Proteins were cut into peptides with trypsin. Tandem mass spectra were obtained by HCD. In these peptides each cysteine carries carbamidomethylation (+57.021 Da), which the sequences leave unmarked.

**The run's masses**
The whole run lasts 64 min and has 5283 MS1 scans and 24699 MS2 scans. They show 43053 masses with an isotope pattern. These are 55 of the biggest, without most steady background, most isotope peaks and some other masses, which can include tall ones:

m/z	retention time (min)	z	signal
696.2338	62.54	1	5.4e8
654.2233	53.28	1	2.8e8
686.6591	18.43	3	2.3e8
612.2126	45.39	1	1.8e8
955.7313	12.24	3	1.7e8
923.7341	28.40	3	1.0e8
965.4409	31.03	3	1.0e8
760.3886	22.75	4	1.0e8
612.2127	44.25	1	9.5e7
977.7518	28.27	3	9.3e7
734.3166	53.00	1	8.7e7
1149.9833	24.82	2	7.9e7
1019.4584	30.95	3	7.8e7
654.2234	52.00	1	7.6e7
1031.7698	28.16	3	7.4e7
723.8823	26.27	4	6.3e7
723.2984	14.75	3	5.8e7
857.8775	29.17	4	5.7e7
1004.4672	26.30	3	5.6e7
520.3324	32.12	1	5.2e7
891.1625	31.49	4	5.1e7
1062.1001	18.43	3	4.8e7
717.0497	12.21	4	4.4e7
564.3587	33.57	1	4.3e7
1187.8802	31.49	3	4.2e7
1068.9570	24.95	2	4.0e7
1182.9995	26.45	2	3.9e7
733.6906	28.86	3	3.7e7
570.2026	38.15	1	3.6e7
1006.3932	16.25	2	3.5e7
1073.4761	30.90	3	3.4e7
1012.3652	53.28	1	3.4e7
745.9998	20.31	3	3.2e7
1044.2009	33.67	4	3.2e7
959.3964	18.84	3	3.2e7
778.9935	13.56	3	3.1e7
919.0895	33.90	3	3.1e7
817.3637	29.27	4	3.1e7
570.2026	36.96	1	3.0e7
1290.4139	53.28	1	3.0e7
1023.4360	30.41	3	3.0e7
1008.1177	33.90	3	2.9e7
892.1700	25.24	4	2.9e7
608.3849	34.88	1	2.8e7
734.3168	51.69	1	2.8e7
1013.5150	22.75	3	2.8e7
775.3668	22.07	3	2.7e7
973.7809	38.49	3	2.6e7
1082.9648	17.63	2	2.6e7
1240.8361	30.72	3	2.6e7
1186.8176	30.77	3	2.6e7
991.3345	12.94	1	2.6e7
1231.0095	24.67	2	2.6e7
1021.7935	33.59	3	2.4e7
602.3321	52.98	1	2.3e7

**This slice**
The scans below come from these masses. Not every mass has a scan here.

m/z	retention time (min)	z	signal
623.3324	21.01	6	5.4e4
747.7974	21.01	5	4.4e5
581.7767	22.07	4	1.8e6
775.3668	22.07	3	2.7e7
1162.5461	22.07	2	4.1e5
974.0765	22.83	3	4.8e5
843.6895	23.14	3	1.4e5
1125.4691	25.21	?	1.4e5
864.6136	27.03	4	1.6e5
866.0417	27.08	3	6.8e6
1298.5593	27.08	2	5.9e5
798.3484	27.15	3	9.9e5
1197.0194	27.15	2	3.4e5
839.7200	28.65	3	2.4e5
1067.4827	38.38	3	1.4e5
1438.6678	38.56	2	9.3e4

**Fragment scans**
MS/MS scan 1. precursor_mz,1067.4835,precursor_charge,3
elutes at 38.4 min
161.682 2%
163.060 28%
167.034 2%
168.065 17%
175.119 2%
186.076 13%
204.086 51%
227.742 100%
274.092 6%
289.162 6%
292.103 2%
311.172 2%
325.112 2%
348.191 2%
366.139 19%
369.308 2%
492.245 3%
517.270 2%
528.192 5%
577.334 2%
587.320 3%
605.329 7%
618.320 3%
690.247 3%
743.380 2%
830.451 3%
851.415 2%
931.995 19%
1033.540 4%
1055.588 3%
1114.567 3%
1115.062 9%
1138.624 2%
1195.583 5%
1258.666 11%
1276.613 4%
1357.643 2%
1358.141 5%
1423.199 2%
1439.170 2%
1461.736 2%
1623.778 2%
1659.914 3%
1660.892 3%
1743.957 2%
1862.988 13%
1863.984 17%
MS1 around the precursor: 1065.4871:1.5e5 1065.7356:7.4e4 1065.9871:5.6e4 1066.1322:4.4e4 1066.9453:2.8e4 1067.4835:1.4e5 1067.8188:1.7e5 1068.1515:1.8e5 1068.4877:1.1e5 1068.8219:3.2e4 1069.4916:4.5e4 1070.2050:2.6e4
Peak assignments:
175.119: y1+ +R
289.162: y2+ +N
517.270: y4+ +LD
618.320: y5+ +T
1055.588: y9+
348.191: b3+ +LAY
492.245: b5+ +SG
605.329: b6+ +I
587.320: b6-H2O+
577.334: a6+
168.065: HexNAc-2H2O oxonium
186.076: HexNAc-H2O oxonium
204.086: HexNAc oxonium
366.139: HexHexNAc oxonium
528.192: Hex2HexNAc oxonium
743.380: Y3+++
830.451: Y0++
851.415: Y5+++
931.995: Y1++
1033.540: Y2++
1114.567: Y3++
1195.583: Y4++
1276.613: Y5++
1659.914: Y0+
1862.988: Y1+
1863.984: Y1+ iso1
Candidate sequences:
* LAYSGIPLNLTLDNR carrying about 1541 Da of N-glycan of unsettled composition - high, 90%

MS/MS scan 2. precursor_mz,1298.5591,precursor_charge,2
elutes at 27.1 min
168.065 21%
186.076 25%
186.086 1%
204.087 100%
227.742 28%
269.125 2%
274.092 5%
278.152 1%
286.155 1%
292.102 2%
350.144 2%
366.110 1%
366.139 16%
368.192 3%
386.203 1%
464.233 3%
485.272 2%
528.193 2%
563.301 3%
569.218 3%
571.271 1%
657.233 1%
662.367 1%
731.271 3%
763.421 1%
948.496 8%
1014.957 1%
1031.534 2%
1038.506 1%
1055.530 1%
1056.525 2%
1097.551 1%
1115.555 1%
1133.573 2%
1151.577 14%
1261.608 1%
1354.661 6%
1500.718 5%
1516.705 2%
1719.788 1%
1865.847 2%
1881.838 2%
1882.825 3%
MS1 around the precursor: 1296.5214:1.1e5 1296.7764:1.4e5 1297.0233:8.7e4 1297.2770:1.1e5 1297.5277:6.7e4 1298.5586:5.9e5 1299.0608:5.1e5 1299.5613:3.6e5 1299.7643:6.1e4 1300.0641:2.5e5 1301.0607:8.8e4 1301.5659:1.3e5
Peak assignments:
278.152: y2+ +MK
464.233: y3+ +W
563.301: y4+ +V
662.367: y5+ +V
763.421: y6+ +T
186.086: b2+ +NA
386.203: b4+ +TV
485.272: b5+ +V
269.125: b3-H2O+
368.192: b4-H2O+
168.065: HexNAc-2H2O oxonium
186.076: HexNAc-H2O oxonium
204.087: HexNAc oxonium
366.139: HexHexNAc oxonium
528.193: Hex2HexNAc oxonium
948.496: Y0+
1151.577: Y1+
1354.661: Y2+
1500.718: Y2+Fuc+
1516.705: Y3+
286.155: internal-VW
Candidate sequences:
* NATVVWMK carrying about 1648 Da of N-glycan of unsettled composition - high, 90%

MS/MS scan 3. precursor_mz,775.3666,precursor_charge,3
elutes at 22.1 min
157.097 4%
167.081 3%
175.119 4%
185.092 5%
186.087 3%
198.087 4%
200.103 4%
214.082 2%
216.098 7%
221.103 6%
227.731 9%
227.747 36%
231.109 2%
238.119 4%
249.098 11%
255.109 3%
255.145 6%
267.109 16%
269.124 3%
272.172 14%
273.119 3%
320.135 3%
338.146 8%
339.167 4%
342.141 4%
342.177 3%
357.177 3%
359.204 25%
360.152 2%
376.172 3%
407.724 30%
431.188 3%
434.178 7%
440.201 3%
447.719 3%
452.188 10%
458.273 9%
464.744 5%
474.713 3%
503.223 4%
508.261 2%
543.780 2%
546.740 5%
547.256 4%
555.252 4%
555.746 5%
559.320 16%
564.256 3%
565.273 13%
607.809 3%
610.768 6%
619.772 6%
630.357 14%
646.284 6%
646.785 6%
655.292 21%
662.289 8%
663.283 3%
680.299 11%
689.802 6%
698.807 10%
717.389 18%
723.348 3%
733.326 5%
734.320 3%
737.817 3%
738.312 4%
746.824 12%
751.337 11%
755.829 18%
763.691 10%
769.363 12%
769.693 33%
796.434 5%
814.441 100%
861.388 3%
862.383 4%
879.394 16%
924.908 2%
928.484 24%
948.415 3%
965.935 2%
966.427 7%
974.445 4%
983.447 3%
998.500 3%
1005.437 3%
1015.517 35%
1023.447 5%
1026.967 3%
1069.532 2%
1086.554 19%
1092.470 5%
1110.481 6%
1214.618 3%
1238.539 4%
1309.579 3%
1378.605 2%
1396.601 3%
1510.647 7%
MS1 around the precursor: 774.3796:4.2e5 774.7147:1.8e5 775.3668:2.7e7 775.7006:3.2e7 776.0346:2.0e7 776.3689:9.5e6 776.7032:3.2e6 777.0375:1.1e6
Peak assignments:
175.119: y1+ +R
272.172: y2+ +P
359.204: y3+ +S
458.273: y4+ +V
559.320: y5+ +T
630.357: y6+ +A
717.389: y7+ +S
814.441: y8+ +P
407.724: y8++
928.484: y9+ +N
464.744: y9++
1015.517: y10+ +S
508.261: y10++
1086.554: y11+ +A
543.780: y11++
1214.618: y12+ +Q
607.809: y12++
723.348: y15++ +SGS
267.109: b2+ +EH
338.146: b3+ +A
452.188: b4+ +N
565.273: b5+ +I
680.299: b6+ +D
751.337: b7+ +A
376.172: b7++
879.394: b8+ +Q
440.201: b8++
966.427: b9+ +S
1023.447: b10+ +G
1110.481: b11+ +S
555.746: b11++
1238.539: b12+ +Q
619.772: b12++
1309.579: b13+ +A
655.292: b13++
1396.601: b14+ +S
698.807: b14++
1510.647: b15+ +N
755.829: b15++
983.447: b20++
1026.967: b21++ +S
255.145: y2-NH3+
342.177: y3-NH3+
796.434: y8-H2O+
1069.532: y11-NH3+
249.098: b2-H2O+
320.135: b3-H2O+
434.178: b4-H2O+
547.256: b5-H2O+
662.289: b6-H2O+
733.326: b7-H2O+
861.388: b8-H2O+
948.415: b9-H2O+
474.713: b9-H2O++
1005.437: b10-H2O+
503.223: b10-H2O++
1092.470: b11-H2O+
546.740: b11-H2O++
610.768: b12-H2O++
646.284: b13-H2O++
1378.605: b14-H2O+
689.802: b14-H2O++
746.824: b15-H2O++
924.908: b19-H2O++
974.445: b20-H2O++
769.363: precursor-H2O+++
769.693: precursor-NH3+++
157.097: internal-PS-CO
167.081: internal-PS-H2O
185.092: internal-PS
186.087: internal-AN
198.087: internal-QS-H2O
200.103: internal-AQ
216.098: internal-QS
255.109: internal-QSG-H2O
273.119: internal-QSG
357.177: internal-PSAT
360.152: internal-QSGS
646.785: b13-H2O++ iso1
Candidate sequences:
* EHANIDAQSGSQASNPSATVSPR - very high, 99%

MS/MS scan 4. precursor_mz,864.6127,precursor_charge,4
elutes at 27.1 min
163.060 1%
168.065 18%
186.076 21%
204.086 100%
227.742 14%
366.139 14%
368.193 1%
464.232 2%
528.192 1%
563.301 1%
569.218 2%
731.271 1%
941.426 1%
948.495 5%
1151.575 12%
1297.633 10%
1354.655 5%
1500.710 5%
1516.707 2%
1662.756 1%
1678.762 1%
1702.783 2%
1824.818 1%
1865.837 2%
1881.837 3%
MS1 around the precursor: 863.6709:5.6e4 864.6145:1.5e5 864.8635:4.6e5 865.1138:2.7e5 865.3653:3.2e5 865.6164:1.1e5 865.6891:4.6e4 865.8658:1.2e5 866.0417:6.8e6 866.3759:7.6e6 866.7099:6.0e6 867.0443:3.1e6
Peak assignments:
464.232: y3+ +WMK
563.301: y4+ +V
368.193: b4-H2O+
168.065: HexNAc-2H2O oxonium
186.076: HexNAc-H2O oxonium
204.086: HexNAc oxonium
366.139: HexHexNAc oxonium
528.192: Hex2HexNAc oxonium
948.495: Y0+
1151.575: Y1+
1297.633: Y1+Fuc+
1354.655: Y2+
1500.710: Y2+Fuc+
1516.707: Y3+
1678.762: Y4+
Candidate sequences:
* NATVVWMK, glycosylated (about 2507 Da of glycan, composition uncertain) - high, 90%

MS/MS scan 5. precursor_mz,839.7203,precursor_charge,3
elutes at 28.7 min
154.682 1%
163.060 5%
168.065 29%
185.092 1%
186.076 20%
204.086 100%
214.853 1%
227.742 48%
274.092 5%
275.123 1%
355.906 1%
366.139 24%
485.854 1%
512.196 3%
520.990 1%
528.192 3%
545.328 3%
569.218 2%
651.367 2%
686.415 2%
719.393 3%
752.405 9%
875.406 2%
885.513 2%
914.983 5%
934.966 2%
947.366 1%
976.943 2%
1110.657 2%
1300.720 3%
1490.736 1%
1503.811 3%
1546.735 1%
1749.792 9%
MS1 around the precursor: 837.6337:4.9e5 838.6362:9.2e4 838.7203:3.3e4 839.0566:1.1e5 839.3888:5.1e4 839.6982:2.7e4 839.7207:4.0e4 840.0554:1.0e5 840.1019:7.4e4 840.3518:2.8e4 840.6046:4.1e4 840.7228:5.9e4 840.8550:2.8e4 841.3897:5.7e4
Peak assignments: no assignments
Candidate sequences: unassigned

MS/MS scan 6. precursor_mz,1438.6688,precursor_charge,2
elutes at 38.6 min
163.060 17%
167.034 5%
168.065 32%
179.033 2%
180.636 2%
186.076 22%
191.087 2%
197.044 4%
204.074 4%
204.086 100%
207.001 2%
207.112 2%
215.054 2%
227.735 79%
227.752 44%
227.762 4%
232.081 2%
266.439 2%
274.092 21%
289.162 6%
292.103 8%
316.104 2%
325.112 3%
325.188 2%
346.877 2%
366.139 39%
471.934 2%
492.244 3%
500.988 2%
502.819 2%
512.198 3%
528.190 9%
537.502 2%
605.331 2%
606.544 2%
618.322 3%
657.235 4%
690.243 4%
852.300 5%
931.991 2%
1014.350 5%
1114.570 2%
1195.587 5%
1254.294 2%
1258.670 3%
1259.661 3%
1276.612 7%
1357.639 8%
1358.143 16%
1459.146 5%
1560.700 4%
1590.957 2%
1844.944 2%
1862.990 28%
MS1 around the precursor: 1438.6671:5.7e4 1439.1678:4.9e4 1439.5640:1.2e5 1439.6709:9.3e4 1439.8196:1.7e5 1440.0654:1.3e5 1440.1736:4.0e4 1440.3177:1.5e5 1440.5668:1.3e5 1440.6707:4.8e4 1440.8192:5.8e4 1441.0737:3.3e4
Peak assignments:
289.162: y2+ +NR
618.322: y5+ +TLD
492.244: b5+
605.331: b6+ +I
168.065: HexNAc-2H2O oxonium
186.076: HexNAc-H2O oxonium
204.086: HexNAc oxonium
366.139: HexHexNAc oxonium
528.190: Hex2HexNAc oxonium
931.991: Y1++
1114.570: Y3++
1195.587: Y4++
1276.612: Y5++
1862.990: Y1+
325.188: internal-PLN
Candidate sequences:
* LAYSGIPLNLTLDNR carrying about 1216 Da of N-glycan of unsettled composition - high, 90%

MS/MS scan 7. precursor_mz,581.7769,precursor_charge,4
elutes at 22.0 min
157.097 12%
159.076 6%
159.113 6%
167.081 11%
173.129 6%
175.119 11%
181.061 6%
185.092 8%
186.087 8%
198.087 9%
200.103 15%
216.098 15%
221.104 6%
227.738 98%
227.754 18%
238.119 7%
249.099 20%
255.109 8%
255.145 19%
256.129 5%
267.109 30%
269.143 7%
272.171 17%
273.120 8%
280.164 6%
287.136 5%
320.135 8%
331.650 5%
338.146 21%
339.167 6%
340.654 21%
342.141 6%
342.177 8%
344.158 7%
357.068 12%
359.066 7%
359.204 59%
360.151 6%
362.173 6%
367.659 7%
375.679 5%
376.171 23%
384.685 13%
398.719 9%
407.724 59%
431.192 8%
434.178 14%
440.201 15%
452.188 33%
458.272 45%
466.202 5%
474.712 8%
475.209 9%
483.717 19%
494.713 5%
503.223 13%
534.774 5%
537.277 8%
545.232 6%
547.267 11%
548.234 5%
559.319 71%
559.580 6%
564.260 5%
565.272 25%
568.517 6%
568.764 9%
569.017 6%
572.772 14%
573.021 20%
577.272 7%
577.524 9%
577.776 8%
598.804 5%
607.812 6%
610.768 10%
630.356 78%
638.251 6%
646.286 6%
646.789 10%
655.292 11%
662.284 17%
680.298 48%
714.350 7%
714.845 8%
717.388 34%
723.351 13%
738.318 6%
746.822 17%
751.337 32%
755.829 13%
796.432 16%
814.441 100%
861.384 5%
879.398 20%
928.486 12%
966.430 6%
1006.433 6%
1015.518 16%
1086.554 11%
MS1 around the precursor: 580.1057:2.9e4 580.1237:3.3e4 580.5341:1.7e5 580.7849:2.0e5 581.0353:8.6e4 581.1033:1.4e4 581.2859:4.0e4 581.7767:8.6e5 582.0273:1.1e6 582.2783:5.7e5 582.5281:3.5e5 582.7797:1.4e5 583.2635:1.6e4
The same neutral mass as scan 3, at another charge and at about the same time. The peaks in common include that scan's y7+, y8+, y8++, y9+, y10+, y11+, y12++ and y15++.
Peak assignments:
175.119: y1+ +R
272.171: y2+ +P
359.204: y3+ +S
458.272: y4+ +V
559.319: y5+ +T
280.164: y5++
630.356: y6+ +A
717.388: y7+ +S
814.441: y8+ +P
407.724: y8++
928.486: y9+ +N
1015.518: y10+ +S
1086.554: y11+ +A
607.812: y12++ +Q
723.351: y15++ +SGS
267.109: b2+ +EH
338.146: b3+ +A
452.188: b4+ +N
565.272: b5+ +I
680.298: b6+ +D
340.654: b6++
751.337: b7+ +A
376.171: b7++
879.398: b8+ +Q
440.201: b8++
966.430: b9+ +S
483.717: b9++
655.292: b13++
755.829: b15++ +SN
255.145: y2-NH3+
342.177: y3-NH3+
796.432: y8-H2O+
398.719: y8-H2O++
534.774: y11-H2O++
598.804: y12-H2O++
714.350: y15-H2O++
714.845: y15-NH3++
249.099: b2-H2O+
320.135: b3-H2O+
434.178: b4-H2O+
547.267: b5-H2O+
662.284: b6-H2O+
331.650: b6-H2O++
367.659: b7-NH3++
861.384: b8-H2O+
431.192: b8-H2O++
474.712: b9-H2O++
503.223: b10-H2O++
610.768: b12-H2O++
646.286: b13-H2O++
746.822: b15-H2O++
537.277: a5+
577.272: precursor-H2O++++
577.524: precursor-NH3++++
157.097: internal-PS-CO
159.076: internal-AS
167.081: internal-PS-H2O
185.092: internal-PS
186.087: internal-AN
198.087: internal-QS-H2O
200.103: internal-AQ
216.098: internal-QS
238.119: internal-PSA-H2O
255.109: internal-QSG-H2O
256.129: internal-PSA
273.120: internal-QSG
287.136: internal-AQS
344.158: internal-AQSG
360.151: internal-QSGS
577.776: precursor-NH3++++ iso1
646.789: b13-H2O++ iso1
Candidate sequences:
* EHANIDAQSGSQASNPSATVSPR - very high, 99%

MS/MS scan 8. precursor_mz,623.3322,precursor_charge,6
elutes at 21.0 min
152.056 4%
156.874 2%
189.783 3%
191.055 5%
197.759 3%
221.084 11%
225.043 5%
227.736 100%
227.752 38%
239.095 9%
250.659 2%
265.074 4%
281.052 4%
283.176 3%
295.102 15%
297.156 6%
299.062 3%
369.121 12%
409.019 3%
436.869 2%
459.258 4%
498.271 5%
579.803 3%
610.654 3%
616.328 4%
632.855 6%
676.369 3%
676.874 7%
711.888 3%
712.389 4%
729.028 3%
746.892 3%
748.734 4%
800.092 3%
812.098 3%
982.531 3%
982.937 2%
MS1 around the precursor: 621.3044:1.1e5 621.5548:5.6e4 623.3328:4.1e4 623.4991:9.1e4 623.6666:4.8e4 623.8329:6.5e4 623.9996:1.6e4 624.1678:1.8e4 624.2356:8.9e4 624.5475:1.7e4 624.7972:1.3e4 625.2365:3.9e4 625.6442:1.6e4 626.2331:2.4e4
Peak assignments:
459.258: y5+
982.531: y10+
632.855: y13++ +PGK
676.369: y14++ +S
711.888: y15++ +A
616.328: y19+++
748.734: y23+++
712.389: y15++ iso1
Candidate sequences:
* VKPQAPGTGKPSQQSPAQTPAQQASPGKPVAQQPGSAK - low, 60%

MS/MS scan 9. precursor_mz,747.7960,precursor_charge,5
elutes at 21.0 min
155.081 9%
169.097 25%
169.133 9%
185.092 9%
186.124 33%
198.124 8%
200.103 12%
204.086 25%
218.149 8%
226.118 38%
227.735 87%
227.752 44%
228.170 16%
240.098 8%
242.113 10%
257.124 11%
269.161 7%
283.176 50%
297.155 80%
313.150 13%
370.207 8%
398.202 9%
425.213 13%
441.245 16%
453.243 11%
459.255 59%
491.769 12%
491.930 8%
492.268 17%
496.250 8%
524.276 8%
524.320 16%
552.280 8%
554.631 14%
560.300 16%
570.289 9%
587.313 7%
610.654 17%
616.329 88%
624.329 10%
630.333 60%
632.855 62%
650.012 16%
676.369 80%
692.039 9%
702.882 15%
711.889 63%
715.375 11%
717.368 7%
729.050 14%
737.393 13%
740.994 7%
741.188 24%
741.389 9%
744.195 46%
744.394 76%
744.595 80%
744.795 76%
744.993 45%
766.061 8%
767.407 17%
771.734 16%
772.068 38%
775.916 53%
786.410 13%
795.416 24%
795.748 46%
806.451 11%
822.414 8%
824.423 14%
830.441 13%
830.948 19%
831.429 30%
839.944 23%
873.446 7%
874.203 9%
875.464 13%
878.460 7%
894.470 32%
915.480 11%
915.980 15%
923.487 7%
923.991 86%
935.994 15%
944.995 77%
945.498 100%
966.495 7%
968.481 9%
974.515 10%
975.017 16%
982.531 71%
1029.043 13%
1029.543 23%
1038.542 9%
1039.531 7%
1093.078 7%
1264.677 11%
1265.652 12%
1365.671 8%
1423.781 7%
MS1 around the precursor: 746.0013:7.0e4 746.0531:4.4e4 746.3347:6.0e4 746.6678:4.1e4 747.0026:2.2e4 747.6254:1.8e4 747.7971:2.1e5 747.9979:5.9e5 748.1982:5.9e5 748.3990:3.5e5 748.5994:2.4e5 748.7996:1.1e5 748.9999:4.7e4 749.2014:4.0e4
Peak assignments:
218.149: y2+ +AK
459.255: y5+ +PGS
587.313: y6+ +Q
715.375: y7+ +Q
786.410: y8+ +A
982.531: y10+ +PV
491.769: y10++
632.855: y13++ +PGK
676.369: y14++ +S
711.889: y15++ +A
775.916: y16++ +Q
839.944: y17++ +Q
560.300: y17+++
875.464: y18++ +A
923.991: y19++ +P
616.329: y19+++
974.515: y20++ +T
650.012: y20+++
1038.542: y21++ +Q
228.170: b2+ +VK
524.320: b5+ +PQA
702.882: b14++
830.441: b17++ +SPA
894.470: b18++ +Q
944.995: b19++ +T
630.333: b19+++
1029.043: b21++ +PA
1093.078: b22++ +Q
729.050: b22+++
771.734: b23+++ +Q
795.416: b24+++ +A
824.423: b25+++ +S
441.245: y5-H2O+
570.289: y6-NH3+
767.407: y16-NH3++
830.948: y17-H2O++
831.429: y17-NH3++
915.480: y19-NH3++
1029.543: y21-H2O++
737.393: b15-H2O++
935.994: b19-H2O++
744.195: precursor-H2O^5
744.394: precursor-NH3^5
155.081: internal-PG
169.097: internal-AP
185.092: internal-PS
186.124: internal-GK
198.124: internal-PQ-CO
200.103: internal-QA
226.118: internal-PQ
242.113: internal-SPG
257.124: internal-QQ
283.176: internal-GKP
297.155: internal-PQA
313.150: internal-PSQ
370.207: internal-GKPS
398.202: internal-PAQT
425.213: internal-PAQQ
496.250: internal-PAQQA
552.280: internal-PQAPGT
744.595: precursor-NH3^5 iso1
744.795: precursor-NH3^5 iso2
744.993: precursor-NH3^5 iso3
772.068: b23+++ iso1
795.748: b24+++ iso1
915.980: y19-NH3++ iso1
945.498: b19++ iso1
975.017: y20++ iso1
Candidate sequences:
* VKPQAPGTGKPSQQSPAQTPAQQASPGKPVAQQPGSAK - high, 90%

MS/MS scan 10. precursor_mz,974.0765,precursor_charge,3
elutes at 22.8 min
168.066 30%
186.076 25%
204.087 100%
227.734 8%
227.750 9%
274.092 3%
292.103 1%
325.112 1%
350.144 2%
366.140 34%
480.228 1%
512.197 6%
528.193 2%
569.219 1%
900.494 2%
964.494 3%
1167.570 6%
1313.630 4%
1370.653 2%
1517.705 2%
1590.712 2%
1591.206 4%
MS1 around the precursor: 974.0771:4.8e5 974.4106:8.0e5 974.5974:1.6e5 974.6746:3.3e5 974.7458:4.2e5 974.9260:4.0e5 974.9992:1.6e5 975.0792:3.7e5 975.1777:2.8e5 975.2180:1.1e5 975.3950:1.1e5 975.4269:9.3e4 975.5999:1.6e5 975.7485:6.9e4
Peak assignments: no assignments
Candidate sequences: no confident match

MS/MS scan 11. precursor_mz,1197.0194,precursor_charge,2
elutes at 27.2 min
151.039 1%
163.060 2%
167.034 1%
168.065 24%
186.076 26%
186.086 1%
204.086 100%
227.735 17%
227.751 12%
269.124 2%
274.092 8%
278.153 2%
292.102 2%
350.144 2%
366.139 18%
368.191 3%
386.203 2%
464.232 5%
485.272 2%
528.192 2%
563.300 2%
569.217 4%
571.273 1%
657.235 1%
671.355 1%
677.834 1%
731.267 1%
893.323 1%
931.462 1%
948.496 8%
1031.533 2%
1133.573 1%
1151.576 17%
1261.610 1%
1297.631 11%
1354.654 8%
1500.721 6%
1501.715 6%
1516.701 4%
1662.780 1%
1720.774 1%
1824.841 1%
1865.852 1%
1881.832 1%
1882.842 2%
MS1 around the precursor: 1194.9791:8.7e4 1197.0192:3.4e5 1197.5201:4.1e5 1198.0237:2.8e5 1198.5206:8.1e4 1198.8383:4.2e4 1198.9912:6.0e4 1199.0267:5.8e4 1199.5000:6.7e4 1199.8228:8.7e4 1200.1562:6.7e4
Peak assignments:
278.153: y2+ +MK
464.232: y3+ +W
563.300: y4+ +V
186.086: b2+ +NA
386.203: b4+ +TV
485.272: b5+ +V
671.355: b6+ +W
269.124: b3-H2O+
368.191: b4-H2O+
168.065: HexNAc-2H2O oxonium
186.076: HexNAc-H2O oxonium
204.086: HexNAc oxonium
366.139: HexHexNAc oxonium
528.192: Hex2HexNAc oxonium
677.834: Y2++
948.496: Y0+
1151.576: Y1+
1297.631: Y1+Fuc+
1354.654: Y2+
1500.721: Y2+Fuc+
1516.701: Y3+
1501.715: Y2+Fuc+ iso1
Candidate sequences:
* NATVVWMK, glycosylated (about 1445 Da of glycan, composition uncertain) - high, 90%

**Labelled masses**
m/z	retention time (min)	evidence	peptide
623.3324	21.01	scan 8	VKPQAPGTGKPSQQSPAQTPAQQASPGKPVAQQPGSAK (uncertain)
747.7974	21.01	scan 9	VKPQAPGTGKPSQQSPAQTPAQQASPGKPVAQQPGSAK
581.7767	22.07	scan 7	EHANIDAQSGSQASNPSATVSPR
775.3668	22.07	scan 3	EHANIDAQSGSQASNPSATVSPR
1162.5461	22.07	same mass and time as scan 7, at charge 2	EHANIDAQSGSQASNPSATVSPR
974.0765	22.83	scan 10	no label
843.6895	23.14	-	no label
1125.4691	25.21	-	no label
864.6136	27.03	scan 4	NATVVWMK plus an N-glycan near 2507 Da; its composition is open
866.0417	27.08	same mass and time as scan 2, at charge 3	NATVVWMK with an N-glycan of about 1648 Da, composition not settled
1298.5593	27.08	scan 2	NATVVWMK with an N-glycan of about 1648 Da, composition not settled
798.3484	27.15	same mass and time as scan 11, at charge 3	NATVVWMK plus an N-glycan near 1445 Da; its composition is open
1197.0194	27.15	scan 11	NATVVWMK carrying about 1445 Da of N-glycan of unsettled composition
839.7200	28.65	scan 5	no label
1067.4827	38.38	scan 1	LAYSGIPLNLTLDNR, glycosylated (about 1541 Da of glycan, composition uncertain)
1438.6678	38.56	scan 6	LAYSGIPLNLTLDNR plus an N-glycan near 1216 Da; its composition is open